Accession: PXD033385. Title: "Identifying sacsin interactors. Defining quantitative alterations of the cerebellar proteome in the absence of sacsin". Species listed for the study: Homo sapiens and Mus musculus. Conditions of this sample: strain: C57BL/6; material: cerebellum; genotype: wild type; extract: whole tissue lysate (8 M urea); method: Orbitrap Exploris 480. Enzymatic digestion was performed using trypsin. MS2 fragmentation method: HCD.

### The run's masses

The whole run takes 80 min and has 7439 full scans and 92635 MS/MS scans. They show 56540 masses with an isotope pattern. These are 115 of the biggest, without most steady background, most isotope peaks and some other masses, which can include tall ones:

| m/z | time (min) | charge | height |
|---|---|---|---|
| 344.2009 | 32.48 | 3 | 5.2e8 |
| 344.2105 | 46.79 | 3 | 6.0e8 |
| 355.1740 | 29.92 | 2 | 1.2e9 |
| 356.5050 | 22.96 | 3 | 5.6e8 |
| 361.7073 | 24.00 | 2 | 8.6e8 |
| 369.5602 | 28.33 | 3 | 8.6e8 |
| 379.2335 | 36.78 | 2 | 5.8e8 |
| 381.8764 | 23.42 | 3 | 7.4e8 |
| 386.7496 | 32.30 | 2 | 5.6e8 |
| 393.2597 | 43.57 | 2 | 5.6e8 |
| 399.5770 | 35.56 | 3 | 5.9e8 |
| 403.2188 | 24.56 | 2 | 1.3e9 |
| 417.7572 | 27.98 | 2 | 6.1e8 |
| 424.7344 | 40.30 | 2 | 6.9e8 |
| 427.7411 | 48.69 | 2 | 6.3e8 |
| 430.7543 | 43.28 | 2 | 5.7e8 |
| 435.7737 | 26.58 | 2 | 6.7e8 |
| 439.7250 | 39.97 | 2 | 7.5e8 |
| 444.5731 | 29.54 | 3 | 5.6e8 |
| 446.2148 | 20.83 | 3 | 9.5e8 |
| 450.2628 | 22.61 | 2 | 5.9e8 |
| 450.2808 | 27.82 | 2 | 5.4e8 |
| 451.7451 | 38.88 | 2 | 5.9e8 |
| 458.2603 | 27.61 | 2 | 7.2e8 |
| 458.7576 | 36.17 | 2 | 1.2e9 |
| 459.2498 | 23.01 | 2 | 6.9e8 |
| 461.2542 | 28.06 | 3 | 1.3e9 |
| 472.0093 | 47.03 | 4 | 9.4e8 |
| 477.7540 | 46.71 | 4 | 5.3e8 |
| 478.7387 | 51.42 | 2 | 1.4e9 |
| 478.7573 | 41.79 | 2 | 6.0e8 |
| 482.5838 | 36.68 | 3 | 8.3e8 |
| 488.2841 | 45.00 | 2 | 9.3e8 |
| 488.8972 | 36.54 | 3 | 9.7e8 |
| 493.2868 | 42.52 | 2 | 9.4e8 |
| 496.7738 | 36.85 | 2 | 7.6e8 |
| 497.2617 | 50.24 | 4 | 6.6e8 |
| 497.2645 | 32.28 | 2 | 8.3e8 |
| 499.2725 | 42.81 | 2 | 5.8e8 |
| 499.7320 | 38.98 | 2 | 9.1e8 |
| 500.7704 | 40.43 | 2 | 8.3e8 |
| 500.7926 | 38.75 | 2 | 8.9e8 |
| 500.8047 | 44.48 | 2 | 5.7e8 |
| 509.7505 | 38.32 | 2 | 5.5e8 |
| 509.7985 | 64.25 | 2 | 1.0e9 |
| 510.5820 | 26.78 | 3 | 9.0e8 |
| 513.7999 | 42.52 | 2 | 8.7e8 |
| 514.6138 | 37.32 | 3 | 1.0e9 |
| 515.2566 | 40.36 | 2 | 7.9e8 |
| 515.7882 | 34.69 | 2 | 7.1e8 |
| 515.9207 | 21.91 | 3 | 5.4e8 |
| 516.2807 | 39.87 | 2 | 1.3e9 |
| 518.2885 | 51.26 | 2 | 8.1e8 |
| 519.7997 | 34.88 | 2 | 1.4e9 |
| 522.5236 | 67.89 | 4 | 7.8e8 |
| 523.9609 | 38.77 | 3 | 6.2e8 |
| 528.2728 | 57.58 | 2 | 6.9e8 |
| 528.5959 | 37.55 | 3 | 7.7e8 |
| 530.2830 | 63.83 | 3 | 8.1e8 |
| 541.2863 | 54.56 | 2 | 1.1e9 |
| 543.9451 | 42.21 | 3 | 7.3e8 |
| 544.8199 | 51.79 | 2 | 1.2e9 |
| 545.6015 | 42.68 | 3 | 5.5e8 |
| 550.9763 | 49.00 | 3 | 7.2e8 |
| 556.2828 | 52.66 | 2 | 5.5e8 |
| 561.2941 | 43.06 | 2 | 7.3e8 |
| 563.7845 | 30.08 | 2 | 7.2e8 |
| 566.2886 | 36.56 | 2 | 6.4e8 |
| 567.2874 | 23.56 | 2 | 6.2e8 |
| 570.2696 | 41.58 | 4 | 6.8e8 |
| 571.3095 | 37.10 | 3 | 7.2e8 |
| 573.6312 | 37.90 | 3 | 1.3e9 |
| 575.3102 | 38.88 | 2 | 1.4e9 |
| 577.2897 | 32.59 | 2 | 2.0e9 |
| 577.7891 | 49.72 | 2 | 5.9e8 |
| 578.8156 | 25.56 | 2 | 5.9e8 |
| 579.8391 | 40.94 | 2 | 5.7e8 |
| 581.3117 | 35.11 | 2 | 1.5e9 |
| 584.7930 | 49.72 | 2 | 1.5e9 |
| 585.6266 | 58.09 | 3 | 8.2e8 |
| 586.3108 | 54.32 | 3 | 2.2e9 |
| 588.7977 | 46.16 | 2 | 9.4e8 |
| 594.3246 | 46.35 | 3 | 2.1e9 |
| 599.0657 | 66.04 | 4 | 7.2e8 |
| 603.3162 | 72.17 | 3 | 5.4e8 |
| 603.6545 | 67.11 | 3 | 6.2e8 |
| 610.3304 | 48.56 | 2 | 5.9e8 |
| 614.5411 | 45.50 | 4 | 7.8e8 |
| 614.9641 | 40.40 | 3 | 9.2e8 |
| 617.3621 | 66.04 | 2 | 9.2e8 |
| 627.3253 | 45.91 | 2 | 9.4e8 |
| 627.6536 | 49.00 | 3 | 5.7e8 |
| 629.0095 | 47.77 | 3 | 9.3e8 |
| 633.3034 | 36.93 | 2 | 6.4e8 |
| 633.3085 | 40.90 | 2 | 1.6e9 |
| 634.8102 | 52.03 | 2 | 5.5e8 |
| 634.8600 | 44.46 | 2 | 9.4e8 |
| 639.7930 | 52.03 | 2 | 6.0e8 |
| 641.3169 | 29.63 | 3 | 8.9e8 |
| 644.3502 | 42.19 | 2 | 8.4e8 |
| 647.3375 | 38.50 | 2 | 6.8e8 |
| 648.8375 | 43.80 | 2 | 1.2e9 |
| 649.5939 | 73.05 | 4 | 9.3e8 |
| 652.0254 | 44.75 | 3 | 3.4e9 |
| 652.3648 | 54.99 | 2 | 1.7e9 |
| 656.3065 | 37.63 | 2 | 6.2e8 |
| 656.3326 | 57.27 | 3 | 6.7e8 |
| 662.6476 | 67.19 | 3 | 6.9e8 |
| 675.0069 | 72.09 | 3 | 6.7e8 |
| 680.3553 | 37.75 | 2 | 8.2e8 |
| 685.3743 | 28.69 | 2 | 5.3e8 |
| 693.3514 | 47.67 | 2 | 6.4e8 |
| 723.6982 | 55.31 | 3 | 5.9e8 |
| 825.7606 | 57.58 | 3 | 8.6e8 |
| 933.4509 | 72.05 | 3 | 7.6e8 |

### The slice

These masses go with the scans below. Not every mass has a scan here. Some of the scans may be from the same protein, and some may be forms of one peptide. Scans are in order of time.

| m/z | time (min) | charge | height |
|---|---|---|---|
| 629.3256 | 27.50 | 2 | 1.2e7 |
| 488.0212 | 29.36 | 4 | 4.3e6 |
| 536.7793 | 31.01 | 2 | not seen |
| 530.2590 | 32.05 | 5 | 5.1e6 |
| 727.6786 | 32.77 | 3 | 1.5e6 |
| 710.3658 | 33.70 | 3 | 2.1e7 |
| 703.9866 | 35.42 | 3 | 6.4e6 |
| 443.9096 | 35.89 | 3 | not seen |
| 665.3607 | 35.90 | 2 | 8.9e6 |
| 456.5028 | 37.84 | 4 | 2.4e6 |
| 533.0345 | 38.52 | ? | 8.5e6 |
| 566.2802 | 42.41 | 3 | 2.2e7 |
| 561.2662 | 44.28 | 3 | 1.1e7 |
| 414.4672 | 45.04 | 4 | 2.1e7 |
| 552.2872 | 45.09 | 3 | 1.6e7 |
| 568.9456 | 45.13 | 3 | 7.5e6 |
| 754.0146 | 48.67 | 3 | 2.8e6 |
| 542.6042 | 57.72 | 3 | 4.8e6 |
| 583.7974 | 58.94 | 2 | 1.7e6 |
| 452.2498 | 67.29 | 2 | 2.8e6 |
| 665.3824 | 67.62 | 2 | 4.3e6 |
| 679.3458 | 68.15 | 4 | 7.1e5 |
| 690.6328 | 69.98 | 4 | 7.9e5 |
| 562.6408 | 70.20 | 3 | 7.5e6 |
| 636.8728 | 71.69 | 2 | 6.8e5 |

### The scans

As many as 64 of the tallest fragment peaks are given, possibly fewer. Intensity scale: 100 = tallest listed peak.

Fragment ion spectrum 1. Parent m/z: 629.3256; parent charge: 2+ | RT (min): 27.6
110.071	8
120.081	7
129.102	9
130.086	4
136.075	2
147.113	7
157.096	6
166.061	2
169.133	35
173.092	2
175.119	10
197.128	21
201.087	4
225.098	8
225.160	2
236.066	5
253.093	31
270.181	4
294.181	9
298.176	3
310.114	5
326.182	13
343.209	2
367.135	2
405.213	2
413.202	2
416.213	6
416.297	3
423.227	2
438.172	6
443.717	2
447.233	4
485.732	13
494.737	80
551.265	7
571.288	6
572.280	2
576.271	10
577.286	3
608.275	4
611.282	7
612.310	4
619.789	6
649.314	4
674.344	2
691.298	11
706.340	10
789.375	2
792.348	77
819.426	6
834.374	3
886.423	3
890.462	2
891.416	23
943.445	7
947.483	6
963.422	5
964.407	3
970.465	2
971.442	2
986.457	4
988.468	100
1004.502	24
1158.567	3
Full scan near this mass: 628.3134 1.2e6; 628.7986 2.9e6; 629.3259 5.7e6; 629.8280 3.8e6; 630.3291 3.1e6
Proposed sequence: VGIPVTDENGTR
ID confidence: confident
From: Sideroflexin-1 (Sfxn1, Q99JR1)
Explained peaks:
175.119 y1
447.233 y4
576.271 y5
691.298 y6
792.348 y7
891.416 y8
988.468 y9
494.737 y9^2+
1158.567 y11
157.096 b2
270.181 b3
970.465 y9-H2O
971.442 y9-NH3
485.732 y9-H2O^2+
129.102 a2
169.133 internal PV-CO
197.128 internal PV
298.176 internal PVT
413.202 internal PVTD

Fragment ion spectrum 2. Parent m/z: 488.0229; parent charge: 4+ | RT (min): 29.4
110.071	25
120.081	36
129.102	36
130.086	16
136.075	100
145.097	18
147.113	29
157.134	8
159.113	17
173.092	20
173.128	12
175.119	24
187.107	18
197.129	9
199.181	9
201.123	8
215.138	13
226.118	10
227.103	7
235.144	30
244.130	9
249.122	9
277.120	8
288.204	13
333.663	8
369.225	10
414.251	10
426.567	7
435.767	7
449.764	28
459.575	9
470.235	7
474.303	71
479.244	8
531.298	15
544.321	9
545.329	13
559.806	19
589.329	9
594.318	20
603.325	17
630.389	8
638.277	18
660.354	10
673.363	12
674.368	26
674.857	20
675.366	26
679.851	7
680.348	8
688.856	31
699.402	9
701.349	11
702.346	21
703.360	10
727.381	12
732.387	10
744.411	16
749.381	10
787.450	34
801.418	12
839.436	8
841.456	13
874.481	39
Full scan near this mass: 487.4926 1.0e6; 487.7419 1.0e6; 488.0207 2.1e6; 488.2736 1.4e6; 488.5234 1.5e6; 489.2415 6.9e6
Proposed sequence: RRVTVNTAYGSNGVSVLR
ID confidence: confident
From: Neuroplastin (Nptn, P97300)
Explained peaks:
175.119 y1
288.204 y2
474.303 y4
630.389 y6
414.251 b7^2+
449.764 b8^2+
531.298 b9^2+
559.806 b10^2+
603.325 b11^2+
660.354 b12^2+
688.856 b13^2+
459.575 b13^3+
594.318 b11-H2O^2+
679.851 b13-H2O^2+
680.348 b13-NH3^2+
226.118 internal GVS-H2O
244.130 internal GVS
136.075 imm(Y)

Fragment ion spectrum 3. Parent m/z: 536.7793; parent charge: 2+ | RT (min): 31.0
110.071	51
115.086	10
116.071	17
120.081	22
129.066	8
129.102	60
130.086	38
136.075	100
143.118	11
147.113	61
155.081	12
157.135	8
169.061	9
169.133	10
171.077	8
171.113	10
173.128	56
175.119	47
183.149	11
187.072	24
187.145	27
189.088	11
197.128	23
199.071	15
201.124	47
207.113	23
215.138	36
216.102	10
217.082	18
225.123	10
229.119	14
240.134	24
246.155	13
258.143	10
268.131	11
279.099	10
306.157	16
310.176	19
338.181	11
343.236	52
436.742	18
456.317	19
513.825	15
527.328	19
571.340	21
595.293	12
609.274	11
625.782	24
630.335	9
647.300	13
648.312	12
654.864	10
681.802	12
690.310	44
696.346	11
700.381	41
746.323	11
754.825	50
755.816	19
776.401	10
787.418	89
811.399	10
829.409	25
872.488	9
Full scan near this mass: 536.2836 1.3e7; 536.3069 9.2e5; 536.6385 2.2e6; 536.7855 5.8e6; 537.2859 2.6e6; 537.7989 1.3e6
Proposed sequence: EGVSEDLPVK
ID confidence: confident
From: E3 ubiquitin-protein ligase MYCBP2 (Mycbp2, Q7TPH6)
Explained peaks:
147.113 y1
343.236 y3
456.317 y4
571.340 y5
700.381 y6
787.418 y7
187.072 b2
129.102 y1-H2O
130.086 y1-NH3
169.061 b2-H2O
268.131 b3-H2O
258.143 a3

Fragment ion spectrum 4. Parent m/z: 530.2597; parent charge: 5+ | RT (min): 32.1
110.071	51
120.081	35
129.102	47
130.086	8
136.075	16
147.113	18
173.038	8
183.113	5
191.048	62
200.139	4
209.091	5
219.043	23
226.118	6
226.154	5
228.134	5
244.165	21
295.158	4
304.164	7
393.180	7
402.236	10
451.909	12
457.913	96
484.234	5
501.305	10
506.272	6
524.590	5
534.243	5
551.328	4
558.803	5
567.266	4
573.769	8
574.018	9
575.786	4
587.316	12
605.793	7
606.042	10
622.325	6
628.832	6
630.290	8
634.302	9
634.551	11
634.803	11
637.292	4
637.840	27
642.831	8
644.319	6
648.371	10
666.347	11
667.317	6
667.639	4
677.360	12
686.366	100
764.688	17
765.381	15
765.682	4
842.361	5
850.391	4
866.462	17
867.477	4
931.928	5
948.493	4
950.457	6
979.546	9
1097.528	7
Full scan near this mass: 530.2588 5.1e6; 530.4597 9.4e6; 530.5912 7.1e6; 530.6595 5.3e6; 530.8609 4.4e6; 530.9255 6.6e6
Proposed sequence: INKPRAEDSGEYHCVYHFVSAPK
ID confidence: confident
From: Neuroplastin (Nptn, P97300)
Explained peaks:
147.113 y1
244.165 y2
402.236 y4
501.305 y5
648.371 y6
948.493 y8
575.786 y10^2+
644.319 y11^2+
484.234 y12^3+
764.688 y20^3+
228.134 b2
534.243 b14^3+
850.391 b15^2+
567.266 b15^3+
931.928 b16^2+
129.102 y1-H2O
130.086 y1-NH3
226.154 y2-H2O
200.139 a2
110.071 imm(H)
120.081 imm(F)
136.075 imm(Y)

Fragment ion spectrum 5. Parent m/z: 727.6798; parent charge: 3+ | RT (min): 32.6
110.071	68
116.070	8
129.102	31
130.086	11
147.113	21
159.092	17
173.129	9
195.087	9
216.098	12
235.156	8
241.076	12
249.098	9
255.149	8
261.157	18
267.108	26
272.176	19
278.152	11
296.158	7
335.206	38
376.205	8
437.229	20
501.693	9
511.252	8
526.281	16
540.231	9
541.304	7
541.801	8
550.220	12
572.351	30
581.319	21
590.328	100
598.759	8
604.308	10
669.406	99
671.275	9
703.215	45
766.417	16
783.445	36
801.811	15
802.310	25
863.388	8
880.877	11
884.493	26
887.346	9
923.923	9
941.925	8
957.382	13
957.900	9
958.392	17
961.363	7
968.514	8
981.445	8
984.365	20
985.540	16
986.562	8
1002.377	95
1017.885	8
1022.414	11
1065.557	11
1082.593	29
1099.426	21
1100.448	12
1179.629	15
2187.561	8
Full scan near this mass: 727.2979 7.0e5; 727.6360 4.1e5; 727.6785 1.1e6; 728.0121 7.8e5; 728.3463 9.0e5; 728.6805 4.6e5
Proposed sequence: WLHCMTDDPPTTNPPTARK
ID confidence: confident
From: NADH dehydrogenase [ubiquinone] 1 alpha subcomplex subunit 12 (Ndufa12, Q7TMF3)
Explained peaks:
147.113 y1
572.351 y5
669.406 y6
335.206 y6^2+
783.445 y7
884.493 y8
985.540 y9
1082.593 y10
541.801 y10^2+
590.328 y11^2+
437.229 b3
540.231 b4
671.275 b5
887.346 b7
1002.377 b8
501.693 b8^2+
1099.426 b9
550.220 b9^2+
129.102 y1-H2O
130.086 y1-NH3
766.417 y7-NH3
968.514 y9-NH3
1065.557 y10-NH3
581.319 y11-H2O^2+
984.365 b8-H2O
272.176 a2
216.098 internal TN
241.076 internal HC
278.152 internal PPT-H2O
296.158 internal PPT
511.252 internal PPTTN
110.071 imm(H)
159.092 imm(W)

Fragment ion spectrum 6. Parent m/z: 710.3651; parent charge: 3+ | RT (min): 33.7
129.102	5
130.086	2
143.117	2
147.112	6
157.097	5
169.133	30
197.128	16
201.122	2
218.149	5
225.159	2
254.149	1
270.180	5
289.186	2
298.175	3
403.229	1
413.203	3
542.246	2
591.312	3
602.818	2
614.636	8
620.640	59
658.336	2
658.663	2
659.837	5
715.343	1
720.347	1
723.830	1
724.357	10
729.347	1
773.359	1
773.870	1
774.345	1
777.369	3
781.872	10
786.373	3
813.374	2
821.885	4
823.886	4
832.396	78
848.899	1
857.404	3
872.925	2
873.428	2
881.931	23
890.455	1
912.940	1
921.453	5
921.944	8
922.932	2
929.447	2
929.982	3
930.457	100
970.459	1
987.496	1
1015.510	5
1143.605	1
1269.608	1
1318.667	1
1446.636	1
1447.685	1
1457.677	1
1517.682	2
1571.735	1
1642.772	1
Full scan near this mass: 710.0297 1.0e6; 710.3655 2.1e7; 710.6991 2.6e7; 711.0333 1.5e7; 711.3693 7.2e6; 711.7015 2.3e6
Relative to scan 1, this peptide measures about 871.44 Da heavier. Shared peaks include that scan's b2 and b3. Shifted by that mass, divided by the ion's charge: that scan's y4 to 1318.667 (y13 here), y9^2+ to 930.457 (y18^2+ here).
Proposed sequence: VGIPVTDENGTRLGESTNAAK
ID confidence: confident
From: Sideroflexin-1 (Sfxn1, Q99JR1)
Explained peaks:
147.112 y1
218.149 y2
289.186 y3
403.229 y4
591.312 y6
720.347 y7
777.369 y8
890.455 y9
602.818 y12^2+
1318.667 y13
659.837 y13^2+
724.357 y14^2+
781.872 y15^2+
832.396 y16^2+
881.931 y17^2+
930.457 y18^2+
620.640 y18^3+
658.336 y19^3+
1015.510 y20^2+
157.097 b2
270.180 b3
130.086 y1-NH3
201.122 y2-NH3
873.428 y9-NH3
773.359 y15-NH3^2+
823.886 y16-NH3^2+
872.925 y17-H2O^2+
921.453 y18-H2O^2+
921.944 y18-NH3^2+
129.102 a2
169.133 internal PV-CO
197.128 internal PV
298.175 internal PVT
413.203 internal PVTD
542.246 internal PVTDE

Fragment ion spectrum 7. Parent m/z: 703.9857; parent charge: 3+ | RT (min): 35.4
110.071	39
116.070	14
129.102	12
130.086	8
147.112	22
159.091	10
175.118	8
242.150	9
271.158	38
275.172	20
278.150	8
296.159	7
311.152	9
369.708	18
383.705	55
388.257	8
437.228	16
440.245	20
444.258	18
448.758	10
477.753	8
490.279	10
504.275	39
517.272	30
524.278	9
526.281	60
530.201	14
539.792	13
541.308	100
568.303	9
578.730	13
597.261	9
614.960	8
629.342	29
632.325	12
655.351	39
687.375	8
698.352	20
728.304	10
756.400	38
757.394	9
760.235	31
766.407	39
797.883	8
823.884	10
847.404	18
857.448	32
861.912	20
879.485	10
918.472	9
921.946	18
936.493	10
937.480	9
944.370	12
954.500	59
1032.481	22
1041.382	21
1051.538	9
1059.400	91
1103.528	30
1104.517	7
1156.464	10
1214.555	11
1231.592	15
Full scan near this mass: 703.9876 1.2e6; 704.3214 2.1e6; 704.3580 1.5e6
Proposed sequence: WLHC[Carbamidomethyl]MTDDPPTTNPPTAR
ID confidence: confident
From: NADH dehydrogenase [ubiquinone] 1 alpha subcomplex subunit 12 (Ndufa12, Q7TMF3)
Explained peaks:
175.118 y1
444.258 y4
541.308 y5
271.158 y5^2+
655.351 y6
756.400 y7
857.448 y8
954.500 y9
477.753 y9^2+
526.281 y10^2+
437.228 b3
597.261 b4
728.304 b5
944.370 b7
1059.400 b8
530.201 b8^2+
1156.464 b9
578.730 b9^2+
524.278 y5-NH3
936.493 y9-H2O
937.480 y9-NH3
517.272 y10-H2O^2+
1041.382 b8-H2O
278.150 internal PPT-H2O
296.159 internal PPT
110.071 imm(H)
159.091 imm(W)

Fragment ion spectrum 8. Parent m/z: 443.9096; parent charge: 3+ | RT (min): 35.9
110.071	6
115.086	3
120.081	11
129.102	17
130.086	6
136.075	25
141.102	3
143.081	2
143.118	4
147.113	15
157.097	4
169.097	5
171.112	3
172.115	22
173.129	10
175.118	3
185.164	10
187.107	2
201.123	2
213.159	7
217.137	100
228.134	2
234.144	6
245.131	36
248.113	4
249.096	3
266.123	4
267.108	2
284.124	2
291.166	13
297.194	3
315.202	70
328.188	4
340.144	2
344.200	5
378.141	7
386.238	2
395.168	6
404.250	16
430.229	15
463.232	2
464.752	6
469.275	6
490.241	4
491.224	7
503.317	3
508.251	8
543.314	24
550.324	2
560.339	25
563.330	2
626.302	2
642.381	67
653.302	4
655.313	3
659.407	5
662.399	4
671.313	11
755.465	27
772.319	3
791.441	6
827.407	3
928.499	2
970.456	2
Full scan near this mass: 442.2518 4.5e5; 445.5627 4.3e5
Proposed sequence: QHELYVGVLGSK
ID confidence: confident
From: N(G),N(G)-dimethylarginine dimethylaminohydrolase 1 (Ddah1, Q9CWS0)
Explained peaks:
147.113 y1
234.144 y2
291.166 y3
404.250 y4
503.317 y5
560.339 y6
659.407 y7
266.123 b2
395.168 b3
508.251 b4
671.313 b5
827.407 b7
129.102 y1-H2O
130.086 y1-NH3
386.238 y4-H2O
543.314 y6-NH3
642.381 y7-NH3
248.113 b2-H2O
249.096 b2-NH3
378.141 b3-NH3
490.241 b4-H2O
491.224 b4-NH3
653.302 b5-H2O
110.071 imm(H)
136.075 imm(Y)
Probably mixed in: MLVIDPAK, charge 2, m/z 443.76; its peaks: b2 245.131, y3 315.202, b3 344.200, y4 430.229, y7 755.465

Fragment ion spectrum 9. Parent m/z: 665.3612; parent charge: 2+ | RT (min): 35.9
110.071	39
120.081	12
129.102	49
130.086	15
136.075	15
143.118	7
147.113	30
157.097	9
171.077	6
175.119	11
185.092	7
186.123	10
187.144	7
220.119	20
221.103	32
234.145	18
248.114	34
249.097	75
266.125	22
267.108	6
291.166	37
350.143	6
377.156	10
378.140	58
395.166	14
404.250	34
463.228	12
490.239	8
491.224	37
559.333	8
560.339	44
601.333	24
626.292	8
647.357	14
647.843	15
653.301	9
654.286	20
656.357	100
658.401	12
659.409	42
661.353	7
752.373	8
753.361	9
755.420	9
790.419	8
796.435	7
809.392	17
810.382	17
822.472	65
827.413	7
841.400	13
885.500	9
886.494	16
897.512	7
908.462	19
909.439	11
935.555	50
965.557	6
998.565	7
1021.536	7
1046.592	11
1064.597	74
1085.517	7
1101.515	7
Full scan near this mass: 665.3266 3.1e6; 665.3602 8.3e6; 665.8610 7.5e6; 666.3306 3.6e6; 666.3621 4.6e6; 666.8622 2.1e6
The same neutral mass as scan 8, in a different charge state and at about the same time. The peaks in common include scan 8's b2, b3, y1, y2, y3, y4, y6 and y7.
Proposed sequence: QHELYVGVLGSK
ID confidence: confident
From: N(G),N(G)-dimethylarginine dimethylaminohydrolase 1 (Ddah1, Q9CWS0)
Explained peaks:
147.113 y1
234.145 y2
291.166 y3
404.250 y4
560.339 y6
659.409 y7
822.472 y8
935.555 y9
1064.597 y10
601.333 y11^2+
266.125 b2
395.166 b3
129.102 y1-H2O
130.086 y1-NH3
1046.592 y10-H2O
248.114 b2-H2O
249.097 b2-NH3
377.156 b3-H2O
378.140 b3-NH3
490.239 b4-H2O
491.224 b4-NH3
653.301 b5-H2O
654.286 b5-NH3
752.373 b6-H2O
753.361 b6-NH3
809.392 b7-H2O
810.382 b7-NH3
908.462 b8-H2O
909.439 b8-NH3
1021.536 b9-H2O
656.357 precursor-H2O^2+
157.097 internal VG
267.108 internal HE
110.071 imm(H)
136.075 imm(Y)

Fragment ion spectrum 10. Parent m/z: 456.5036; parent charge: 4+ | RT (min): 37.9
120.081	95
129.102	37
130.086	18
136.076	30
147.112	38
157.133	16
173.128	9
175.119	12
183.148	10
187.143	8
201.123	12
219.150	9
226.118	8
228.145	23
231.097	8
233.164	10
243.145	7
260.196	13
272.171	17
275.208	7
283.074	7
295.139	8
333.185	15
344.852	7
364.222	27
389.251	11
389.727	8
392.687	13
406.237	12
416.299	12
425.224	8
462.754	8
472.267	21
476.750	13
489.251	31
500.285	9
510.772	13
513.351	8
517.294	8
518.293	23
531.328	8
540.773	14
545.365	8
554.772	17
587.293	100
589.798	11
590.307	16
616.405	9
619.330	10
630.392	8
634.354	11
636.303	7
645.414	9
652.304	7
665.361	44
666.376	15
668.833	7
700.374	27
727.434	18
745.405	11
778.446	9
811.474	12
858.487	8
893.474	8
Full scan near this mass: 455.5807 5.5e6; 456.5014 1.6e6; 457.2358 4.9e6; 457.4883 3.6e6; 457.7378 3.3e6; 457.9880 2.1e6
Proposed sequence: RESTRPPQPEFLLPR
ID confidence: probable
From: Caytaxin (Atcay, Q8BHE3)
Explained peaks:
175.119 y1
272.171 y2
500.285 y8^2+
476.750 b8^2+
589.798 b10^2+
666.376 y11-H2O^2+
120.081 imm(F)
Probably mixed in: RAPFDLFENKK, charge 3, m/z 455.58; its peaks: y1 147.112, b2 228.145, y2 275.208, y3 389.251, b4 472.267, y4 518.293, b5 587.293, y5 665.361, b6 700.374, y6 778.446, y7 893.474

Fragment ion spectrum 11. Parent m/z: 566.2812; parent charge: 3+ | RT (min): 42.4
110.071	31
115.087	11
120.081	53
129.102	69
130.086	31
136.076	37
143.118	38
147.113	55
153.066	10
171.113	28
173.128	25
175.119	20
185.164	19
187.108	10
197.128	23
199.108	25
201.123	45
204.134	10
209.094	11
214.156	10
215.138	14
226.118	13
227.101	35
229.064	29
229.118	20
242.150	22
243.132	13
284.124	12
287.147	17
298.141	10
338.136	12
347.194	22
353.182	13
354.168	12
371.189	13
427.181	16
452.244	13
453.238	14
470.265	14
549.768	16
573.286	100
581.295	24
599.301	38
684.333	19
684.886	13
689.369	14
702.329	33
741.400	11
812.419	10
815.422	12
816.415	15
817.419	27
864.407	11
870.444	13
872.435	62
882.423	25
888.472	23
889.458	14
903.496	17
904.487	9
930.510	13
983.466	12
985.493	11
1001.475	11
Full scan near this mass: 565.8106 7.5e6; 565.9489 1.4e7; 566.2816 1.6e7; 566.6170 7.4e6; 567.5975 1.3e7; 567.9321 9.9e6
Proposed sequence: QLEVEPEGLEPEAEK
ID confidence: confident
From: Lon protease homolog, mitochondrial (Lonp1, Q8CGK3)
Explained peaks:
147.113 y1
347.194 y3
573.286 y5
287.147 y5^2+
702.329 y6
815.422 y7
872.435 y8
1001.475 y9
549.768 y10^2+
242.150 b2
371.189 b3
470.265 b4
599.301 b5
882.423 b8
129.102 y1-H2O
130.086 y1-NH3
983.466 y9-H2O
353.182 b3-H2O
354.168 b3-NH3
452.244 b4-H2O
453.238 b4-NH3
581.295 b5-H2O
864.407 b8-H2O
214.156 a2
143.118 internal GL-CO
171.113 internal GL
199.108 internal EP-CO
201.123 internal EV-CO
209.094 internal EP-H2O
215.138 internal LE-CO
227.101 internal EP
229.118 internal EV
243.132 internal LE
284.124 internal PEG
298.141 internal PEA
427.181 internal EPEA

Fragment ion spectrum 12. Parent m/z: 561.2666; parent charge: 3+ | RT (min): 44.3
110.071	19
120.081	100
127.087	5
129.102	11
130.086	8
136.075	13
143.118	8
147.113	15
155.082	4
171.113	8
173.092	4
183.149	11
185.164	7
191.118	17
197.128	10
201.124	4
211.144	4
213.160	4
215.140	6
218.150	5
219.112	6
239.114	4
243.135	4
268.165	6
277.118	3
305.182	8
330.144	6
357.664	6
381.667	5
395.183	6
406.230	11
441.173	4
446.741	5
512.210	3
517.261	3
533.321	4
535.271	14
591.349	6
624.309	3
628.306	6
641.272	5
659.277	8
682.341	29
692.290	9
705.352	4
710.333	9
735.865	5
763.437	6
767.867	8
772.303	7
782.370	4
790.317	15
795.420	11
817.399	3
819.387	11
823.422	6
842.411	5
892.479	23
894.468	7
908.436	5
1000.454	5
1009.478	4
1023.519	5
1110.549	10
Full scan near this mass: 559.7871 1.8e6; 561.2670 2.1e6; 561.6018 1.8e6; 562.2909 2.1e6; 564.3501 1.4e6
Proposed sequence: FADTHSMPLFETSAK
ID confidence: confident
From: Ras-related protein Rab-33B (Rab33b, O35963)
Explained peaks:
147.113 y1
218.150 y2
305.182 y3
406.230 y4
535.271 y5
682.341 y6
795.420 y7
892.479 y8
446.741 y8^2+
1023.519 y9
1110.549 y10
624.309 y11^2+
767.867 y14^2+
219.112 b2
659.277 b6
330.144 b6^2+
790.317 b7
1000.454 b9
129.102 y1-H2O
130.086 y1-NH3
201.124 y2-NH3
517.261 y5-H2O
641.272 b6-H2O
772.303 b7-H2O
191.118 a2
183.149 internal PL-CO
211.144 internal PL
239.114 internal TH
277.118 internal FE
441.173 internal DTHS
110.071 imm(H)
120.081 imm(F)

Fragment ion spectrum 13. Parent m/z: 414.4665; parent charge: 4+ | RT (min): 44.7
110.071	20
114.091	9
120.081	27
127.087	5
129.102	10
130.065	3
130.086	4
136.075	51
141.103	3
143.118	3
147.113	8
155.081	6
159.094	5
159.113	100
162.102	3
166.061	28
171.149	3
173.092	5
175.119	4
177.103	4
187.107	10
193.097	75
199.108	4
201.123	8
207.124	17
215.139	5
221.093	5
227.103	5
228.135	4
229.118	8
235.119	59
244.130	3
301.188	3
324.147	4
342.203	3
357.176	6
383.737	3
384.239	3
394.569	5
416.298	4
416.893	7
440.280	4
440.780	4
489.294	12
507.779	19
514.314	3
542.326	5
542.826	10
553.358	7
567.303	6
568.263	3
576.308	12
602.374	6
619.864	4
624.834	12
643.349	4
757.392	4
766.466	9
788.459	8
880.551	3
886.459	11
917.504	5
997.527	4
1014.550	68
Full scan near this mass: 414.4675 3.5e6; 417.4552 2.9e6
Proposed sequence: SVGYPHPEWIWRK
ID confidence: confident
From: Neuroplastin (Nptn, P97300)
Explained peaks:
147.113 y1
489.294 y3
602.374 y4
788.459 y5
917.504 y6
1014.550 y7
507.779 y7^2+
576.308 y8^2+
624.834 y9^2+
416.893 y9^3+
187.107 b2
244.130 b3
129.102 y1-H2O
130.086 y1-NH3
997.527 y7-NH3
567.303 y8-H2O^2+
159.113 a2
193.097 internal GY-CO
199.108 internal PE-CO
207.124 internal PH-CO
221.093 internal GY
227.103 internal PE
235.119 internal PH
110.071 imm(H)
136.075 imm(Y)
159.094 imm(W)

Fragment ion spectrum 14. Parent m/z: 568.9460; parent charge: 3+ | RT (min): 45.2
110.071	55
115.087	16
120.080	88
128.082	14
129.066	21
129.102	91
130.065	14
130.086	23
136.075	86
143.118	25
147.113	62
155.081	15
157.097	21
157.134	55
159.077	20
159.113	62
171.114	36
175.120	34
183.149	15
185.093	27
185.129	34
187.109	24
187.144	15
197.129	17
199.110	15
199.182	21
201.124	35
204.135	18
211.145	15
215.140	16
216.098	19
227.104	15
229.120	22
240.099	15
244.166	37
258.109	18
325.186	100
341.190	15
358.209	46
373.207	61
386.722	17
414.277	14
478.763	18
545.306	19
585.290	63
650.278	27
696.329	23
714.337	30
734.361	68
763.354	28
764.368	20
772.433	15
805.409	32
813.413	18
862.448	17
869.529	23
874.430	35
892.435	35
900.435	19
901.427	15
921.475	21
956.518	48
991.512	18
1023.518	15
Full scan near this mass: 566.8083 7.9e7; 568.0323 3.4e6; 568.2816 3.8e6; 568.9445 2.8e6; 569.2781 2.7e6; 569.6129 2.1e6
Proposed sequence: RYLWDASVEPDPEK
ID confidence: confident
From: NADH dehydrogenase [ubiquinone] 1 beta subcomplex subunit 7 (Ndufb7, Q9CR61)
Explained peaks:
147.113 y1
373.207 y3
187.109 y3^2+
585.290 y5
714.337 y6
813.413 y7
900.435 y8
734.361 b5
805.409 b6
892.435 b7
991.512 b8
129.102 y1-H2O
130.086 y1-NH3
696.329 y6-H2O
874.430 b7-H2O
136.075 imm(Y)
Probably mixed in: DRAC[Carbamidomethyl]FLVTDYAPSPDGSIRK, charge 4, m/z 567.78; its peaks: b5 650.278, b6 763.354, y7 772.433, y9 956.518

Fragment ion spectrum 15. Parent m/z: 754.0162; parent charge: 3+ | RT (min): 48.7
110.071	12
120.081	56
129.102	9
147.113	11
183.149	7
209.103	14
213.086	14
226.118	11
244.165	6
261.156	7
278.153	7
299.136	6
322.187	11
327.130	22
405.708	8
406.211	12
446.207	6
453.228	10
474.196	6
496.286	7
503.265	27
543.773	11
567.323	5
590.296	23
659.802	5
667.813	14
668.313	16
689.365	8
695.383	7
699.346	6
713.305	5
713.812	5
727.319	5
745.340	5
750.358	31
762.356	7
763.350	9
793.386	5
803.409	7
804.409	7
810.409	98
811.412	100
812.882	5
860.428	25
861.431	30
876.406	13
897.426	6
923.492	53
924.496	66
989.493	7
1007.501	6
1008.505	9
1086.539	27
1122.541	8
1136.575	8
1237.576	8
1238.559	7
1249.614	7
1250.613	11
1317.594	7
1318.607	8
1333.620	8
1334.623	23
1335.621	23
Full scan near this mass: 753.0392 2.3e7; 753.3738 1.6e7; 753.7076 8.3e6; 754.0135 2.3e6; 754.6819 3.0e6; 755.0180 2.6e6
Proposed sequence: AHIMPAEFSSCPLNSDEAVNK
ID confidence: confident
From: Ester hydrolase C11orf54 homolog (Q91V76)
Explained peaks:
147.113 y1
261.156 y2
762.356 y7
876.406 y8
989.493 y9
1086.539 y10
543.773 y10^2+
209.103 b2
322.187 b3
453.228 b4
750.358 b7
897.426 b8
129.102 y1-H2O
745.340 y7-NH3
110.071 imm(H)
120.081 imm(F)

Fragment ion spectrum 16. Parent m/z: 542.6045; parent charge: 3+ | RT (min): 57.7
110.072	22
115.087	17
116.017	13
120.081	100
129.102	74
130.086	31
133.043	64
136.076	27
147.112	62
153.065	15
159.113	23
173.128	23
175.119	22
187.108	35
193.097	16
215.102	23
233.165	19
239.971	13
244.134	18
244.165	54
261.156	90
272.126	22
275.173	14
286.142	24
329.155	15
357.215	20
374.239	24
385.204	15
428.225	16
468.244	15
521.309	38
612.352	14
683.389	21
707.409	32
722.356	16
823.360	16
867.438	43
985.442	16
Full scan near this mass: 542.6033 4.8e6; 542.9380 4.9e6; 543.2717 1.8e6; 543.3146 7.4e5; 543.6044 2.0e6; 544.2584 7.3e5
Proposed sequence: VDGLLTC[Carbamidomethyl]C[Carbamidomethyl]SVFINK
ID confidence: confident
From: N(G),N(G)-dimethylarginine dimethylaminohydrolase 1 (Ddah1, Q9CWS0)
Explained peaks:
147.112 y1
261.156 y2
374.239 y3
521.309 y4
707.409 y6
867.438 y7
215.102 b2
272.126 b3
385.204 b4
129.102 y1-H2O
130.086 y1-NH3
357.215 y3-NH3
187.108 a2
244.134 a3
286.142 internal DGL
120.081 imm(F)
133.043 imm(C(cam))

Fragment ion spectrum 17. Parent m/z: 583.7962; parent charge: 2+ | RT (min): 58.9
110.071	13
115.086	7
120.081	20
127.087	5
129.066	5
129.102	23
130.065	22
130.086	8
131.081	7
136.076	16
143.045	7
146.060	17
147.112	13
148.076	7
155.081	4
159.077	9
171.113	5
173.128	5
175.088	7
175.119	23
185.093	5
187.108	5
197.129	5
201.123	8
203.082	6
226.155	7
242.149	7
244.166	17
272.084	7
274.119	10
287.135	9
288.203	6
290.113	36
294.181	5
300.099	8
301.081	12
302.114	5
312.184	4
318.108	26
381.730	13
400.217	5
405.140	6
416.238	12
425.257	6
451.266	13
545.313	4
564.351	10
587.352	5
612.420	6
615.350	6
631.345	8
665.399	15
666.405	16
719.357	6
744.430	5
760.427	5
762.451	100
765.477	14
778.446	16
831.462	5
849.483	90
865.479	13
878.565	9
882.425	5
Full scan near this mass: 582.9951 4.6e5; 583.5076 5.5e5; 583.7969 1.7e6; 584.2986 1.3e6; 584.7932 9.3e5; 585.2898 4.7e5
Proposed sequence: not identified

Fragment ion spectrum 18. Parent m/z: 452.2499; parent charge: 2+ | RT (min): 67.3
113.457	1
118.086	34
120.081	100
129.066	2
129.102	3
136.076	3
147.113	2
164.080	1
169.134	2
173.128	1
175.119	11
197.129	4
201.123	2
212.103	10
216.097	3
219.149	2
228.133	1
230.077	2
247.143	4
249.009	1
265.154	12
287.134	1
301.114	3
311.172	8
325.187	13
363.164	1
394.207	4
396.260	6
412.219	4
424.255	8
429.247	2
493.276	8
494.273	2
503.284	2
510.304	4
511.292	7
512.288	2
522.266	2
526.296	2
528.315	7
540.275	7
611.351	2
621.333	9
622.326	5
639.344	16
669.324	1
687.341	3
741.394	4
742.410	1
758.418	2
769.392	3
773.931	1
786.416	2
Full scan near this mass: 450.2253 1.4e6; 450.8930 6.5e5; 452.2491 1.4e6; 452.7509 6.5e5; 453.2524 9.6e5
Proposed sequence: VPNLSQFV
ID confidence: confident
From: AP-3 complex subunit sigma-2 (Ap3s2, Q8BSZ2) (or a close relative)
Explained peaks:
118.086 y1
265.154 y2
197.129 b2
311.172 b3
424.255 b4
511.292 b5
639.344 b6
786.416 b7
247.143 y2-H2O
493.276 b5-H2O
621.333 b6-H2O
622.326 b6-NH3
769.392 b7-NH3
169.134 a2
396.260 a4
611.351 a6
758.418 a7
173.128 internal LS-CO
201.123 internal LS
212.103 internal PN
216.097 internal SQ
228.133 internal NL
325.187 internal PNL
363.164 internal SQF
412.219 internal PNLS
540.275 internal PNLSQ
120.081 imm(F)

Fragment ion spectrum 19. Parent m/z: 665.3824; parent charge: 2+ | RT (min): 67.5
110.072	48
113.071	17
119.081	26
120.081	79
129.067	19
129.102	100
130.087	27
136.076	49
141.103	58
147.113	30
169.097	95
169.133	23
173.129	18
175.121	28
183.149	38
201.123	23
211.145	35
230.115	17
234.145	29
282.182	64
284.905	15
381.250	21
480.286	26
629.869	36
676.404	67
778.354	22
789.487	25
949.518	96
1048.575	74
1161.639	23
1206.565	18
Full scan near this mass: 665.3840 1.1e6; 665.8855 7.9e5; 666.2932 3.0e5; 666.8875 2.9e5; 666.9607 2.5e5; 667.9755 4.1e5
Proposed sequence: APLVC[Carbamidomethyl]LPVFVSK
ID confidence: confident
From: Ester hydrolase C11orf54 homolog (Q91V76)
Explained peaks:
147.113 y1
234.145 y2
480.286 y4
676.404 y6
789.487 y7
949.518 y8
629.869 y11^2+
169.097 b2
282.182 b3
381.250 b4
129.102 y1-H2O
130.087 y1-NH3
141.103 a2
183.149 internal PL-CO
211.145 internal PL
120.081 imm(F)

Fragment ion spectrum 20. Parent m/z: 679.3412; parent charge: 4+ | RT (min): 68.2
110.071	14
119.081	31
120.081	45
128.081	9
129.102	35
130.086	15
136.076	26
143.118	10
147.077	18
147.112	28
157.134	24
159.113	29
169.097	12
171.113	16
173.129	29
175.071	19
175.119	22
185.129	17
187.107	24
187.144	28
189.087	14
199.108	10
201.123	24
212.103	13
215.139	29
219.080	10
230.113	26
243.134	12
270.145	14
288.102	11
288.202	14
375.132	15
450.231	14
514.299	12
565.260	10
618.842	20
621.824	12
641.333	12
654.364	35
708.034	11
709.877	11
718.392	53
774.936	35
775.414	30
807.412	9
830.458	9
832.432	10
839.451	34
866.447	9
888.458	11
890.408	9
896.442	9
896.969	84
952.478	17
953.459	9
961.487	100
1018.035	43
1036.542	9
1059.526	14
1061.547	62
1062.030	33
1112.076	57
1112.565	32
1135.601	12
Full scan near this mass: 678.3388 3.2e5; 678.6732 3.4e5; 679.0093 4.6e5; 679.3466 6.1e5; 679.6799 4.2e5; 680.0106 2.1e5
Proposed sequence: SSMSVTSLEDELQASIQRTHPEIR
ID confidence: confident
From: Sideroflexin-1 (Sfxn1, Q99JR1)
Explained peaks:
175.119 y1
288.202 y2
514.299 y4
618.842 y10^2+
654.364 y11^2+
718.392 y12^2+
774.936 y13^2+
839.451 y14^2+
896.969 y15^2+
961.487 y16^2+
641.333 y16^3+
1018.035 y17^2+
1061.547 y18^2+
708.034 y18^3+
1112.076 y19^2+
175.071 b2
709.877 y12-NH3^2+
830.458 y14-H2O^2+
888.458 y15-NH3^2+
952.478 y16-H2O^2+
288.102 b3-H2O
375.132 b4-H2O
147.077 a2
159.113 internal SV-CO
169.097 internal SV-H2O
173.129 internal VT-CO
187.107 internal SV
189.087 internal TS
201.123 internal VT
215.139 internal LE-CO
219.080 internal SM
243.134 internal LE
110.071 imm(H)

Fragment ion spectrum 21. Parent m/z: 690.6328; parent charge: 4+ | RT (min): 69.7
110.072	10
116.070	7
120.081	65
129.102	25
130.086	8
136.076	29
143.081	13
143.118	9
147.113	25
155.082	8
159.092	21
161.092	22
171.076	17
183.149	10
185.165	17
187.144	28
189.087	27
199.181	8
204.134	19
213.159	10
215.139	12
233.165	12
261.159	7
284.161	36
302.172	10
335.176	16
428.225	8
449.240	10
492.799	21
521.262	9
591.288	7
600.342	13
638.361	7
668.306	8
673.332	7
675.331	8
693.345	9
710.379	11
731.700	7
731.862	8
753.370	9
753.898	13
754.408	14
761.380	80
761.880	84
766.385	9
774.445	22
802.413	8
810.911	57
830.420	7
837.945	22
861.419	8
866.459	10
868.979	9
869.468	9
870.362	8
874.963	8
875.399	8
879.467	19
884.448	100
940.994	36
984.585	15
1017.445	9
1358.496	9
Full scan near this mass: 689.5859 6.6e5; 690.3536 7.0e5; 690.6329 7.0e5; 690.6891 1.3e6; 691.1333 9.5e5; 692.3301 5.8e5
Proposed sequence: VLLEEGSAHRLVDSPATPIWQLISK
ID confidence: probable
From: Ubiquitin-like protein 4A (Ubl4a, P21126)
Explained peaks:
147.113 y1
774.445 y6
984.585 y8
492.799 y8^2+
213.159 b2
710.379 b13^2+
753.898 b14^2+
802.413 b15^2+
837.945 b16^2+
129.102 y1-H2O
130.086 y1-NH3
879.467 b17-H2O^2+
185.165 a2
110.072 imm(H)
159.092 imm(W)

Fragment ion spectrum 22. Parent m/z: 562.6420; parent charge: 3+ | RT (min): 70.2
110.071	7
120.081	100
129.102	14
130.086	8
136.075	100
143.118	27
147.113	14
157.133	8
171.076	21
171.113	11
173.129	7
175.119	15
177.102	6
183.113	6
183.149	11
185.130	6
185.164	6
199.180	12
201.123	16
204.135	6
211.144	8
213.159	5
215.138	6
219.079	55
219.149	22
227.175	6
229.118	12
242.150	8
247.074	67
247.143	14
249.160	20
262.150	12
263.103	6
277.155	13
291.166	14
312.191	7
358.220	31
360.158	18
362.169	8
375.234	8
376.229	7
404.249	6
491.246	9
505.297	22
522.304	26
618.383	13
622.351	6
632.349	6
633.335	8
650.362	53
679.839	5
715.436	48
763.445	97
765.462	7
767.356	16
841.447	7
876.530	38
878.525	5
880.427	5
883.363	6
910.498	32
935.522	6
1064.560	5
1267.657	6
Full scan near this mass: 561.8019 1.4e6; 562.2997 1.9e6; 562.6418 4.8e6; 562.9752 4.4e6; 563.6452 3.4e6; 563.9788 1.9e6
Proposed sequence: YIVFVEGYPLTISGK
ID confidence: confident
From: Medium-chain acyl-CoA ligase ACSF2, mitochondrial (Acsf2, Q8VCW8)
Explained peaks:
147.113 y1
204.135 y2
291.166 y3
404.249 y4
505.297 y5
618.383 y6
715.436 y7
358.220 y7^2+
935.522 y9
1064.560 y10
277.155 b2
376.229 b3
622.351 b5
129.102 y1-H2O
130.086 y1-NH3
249.160 a2
312.191 internal PLT
120.081 imm(F)
136.075 imm(Y)
Probably mixed in: DMILQFISR, charge 2, m/z 561.80; its peaks: y1 175.119, b2 247.074, y2 262.150, b3 360.158, y3 375.234, y4 522.304, y5 650.362, y6 763.445, y7 876.530

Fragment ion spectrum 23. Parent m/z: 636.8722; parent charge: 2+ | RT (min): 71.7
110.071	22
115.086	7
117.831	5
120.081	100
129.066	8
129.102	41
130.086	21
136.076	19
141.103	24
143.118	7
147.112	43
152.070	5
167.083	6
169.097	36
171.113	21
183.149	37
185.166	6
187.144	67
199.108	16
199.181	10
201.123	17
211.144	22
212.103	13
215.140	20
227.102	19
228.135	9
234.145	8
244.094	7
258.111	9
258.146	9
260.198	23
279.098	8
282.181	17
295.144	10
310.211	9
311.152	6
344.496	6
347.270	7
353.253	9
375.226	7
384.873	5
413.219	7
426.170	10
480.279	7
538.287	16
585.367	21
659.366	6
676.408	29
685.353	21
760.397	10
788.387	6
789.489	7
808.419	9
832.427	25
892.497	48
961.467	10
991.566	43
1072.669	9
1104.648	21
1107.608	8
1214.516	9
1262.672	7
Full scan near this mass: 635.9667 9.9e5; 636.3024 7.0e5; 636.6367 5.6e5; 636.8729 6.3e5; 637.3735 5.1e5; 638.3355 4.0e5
Compared with scan 19, this peptide measures about 57.02 Da lighter. Recurring here: scan 19's b2, b3, y1, y2, y4, y6 and y7. Moved by the same mass: that scan's y8 to 892.497.
Proposed sequence: APLVCLPVFVSK
ID confidence: confident
From: Ester hydrolase C11orf54 homolog (Q91V76)
Explained peaks:
147.112 y1
234.145 y2
480.279 y4
676.408 y6
789.489 y7
892.497 y8
991.566 y9
1104.648 y10
169.097 b2
282.181 b3
129.102 y1-H2O
130.086 y1-NH3
141.103 a2
310.211 internal PLV
413.219 internal PLVC
120.081 imm(F)

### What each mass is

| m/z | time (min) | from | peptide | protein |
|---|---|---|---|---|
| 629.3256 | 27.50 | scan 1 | VGIPVTDENGTR | Sfxn1 |
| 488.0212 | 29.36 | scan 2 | RRVTVNTAYGSNGVSVLR | Nptn |
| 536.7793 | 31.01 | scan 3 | EGVSEDLPVK | Mycbp2 |
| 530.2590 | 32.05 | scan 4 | INKPRAEDSGEYHCVYHFVSAPK | Nptn |
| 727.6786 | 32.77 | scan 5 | WLHCMTDDPPTTNPPTARK | Ndufa12 |
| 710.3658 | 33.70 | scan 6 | VGIPVTDENGTRLGESTNAAK | Sfxn1 |
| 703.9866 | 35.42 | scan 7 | WLHC[Carbamidomethyl]MTDDPPTTNPPTAR | Ndufa12 |
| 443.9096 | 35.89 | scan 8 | QHELYVGVLGSK | Ddah1 |
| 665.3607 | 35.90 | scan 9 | QHELYVGVLGSK | Ddah1 |
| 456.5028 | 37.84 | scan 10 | RESTRPPQPEFLLPR | Atcay |
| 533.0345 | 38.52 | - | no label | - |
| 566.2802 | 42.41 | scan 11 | QLEVEPEGLEPEAEK | Lonp1 |
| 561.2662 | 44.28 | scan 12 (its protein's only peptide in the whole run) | FADTHSMPLFETSAK | Rab33b (rests on one peptide) |
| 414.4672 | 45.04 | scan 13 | SVGYPHPEWIWRK | Nptn |
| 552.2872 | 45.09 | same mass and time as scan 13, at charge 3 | SVGYPHPEWIWRK | Nptn |
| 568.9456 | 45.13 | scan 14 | RYLWDASVEPDPEK | Ndufb7 |
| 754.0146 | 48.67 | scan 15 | AHIMPAEFSSCPLNSDEAVNK | Ester hydrolase C11orf54 homolog (Q91V76) |
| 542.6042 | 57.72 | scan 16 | VDGLLTC[Carbamidomethyl]C[Carbamidomethyl]SVFINK | Ddah1 |
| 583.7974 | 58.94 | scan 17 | no label | - |
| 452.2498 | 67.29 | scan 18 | VPNLSQFV | Ap3s2 (or a close relative) |
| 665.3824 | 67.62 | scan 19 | APLVC[Carbamidomethyl]LPVFVSK | Ester hydrolase C11orf54 homolog (Q91V76) |
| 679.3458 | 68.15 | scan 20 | SSMSVTSLEDELQASIQRTHPEIR | Sfxn1 |
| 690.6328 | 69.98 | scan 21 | VLLEEGSAHRLVDSPATPIWQLISK | Ubl4a |
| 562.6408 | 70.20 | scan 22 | YIVFVEGYPLTISGK | Acsf2 |
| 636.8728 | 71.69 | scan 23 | APLVCLPVFVSK | Ester hydrolase C11orf54 homolog (Q91V76) |

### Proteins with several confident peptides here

- Scans 1, 6 and 20: 3 peptides of Sideroflexin-1 (Sfxn1, Q99JR1). These scans cover residues 203-223 and 291-314 of its 322 residues.
- Scans 2, 4 and 13: 3 peptides of Neuroplastin (Nptn, P97300). These scans cover residues 85-102, 204-226 and 260-272 of its 397 residues.
- Scans 5 and 7: 2 peptides of NADH dehydrogenase [ubiquinone] 1 alpha subcomplex subunit 12 (Ndufa12, Q7TMF3). These scans cover residues 89-107 of its 145 residues.
- Scans 8, 9 and 16: 2 peptides of N(G),N(G)-dimethylarginine dimethylaminohydrolase 1 (Ddah1, Q9CWS0). These scans cover residues 46-57 and 268-281 of its 285 residues.
- Scans 15, 19 and 23: 2 peptides of Ester hydrolase C11orf54 homolog (Q91V76). These scans cover residues 216-236 and 245-256 of its 315 residues.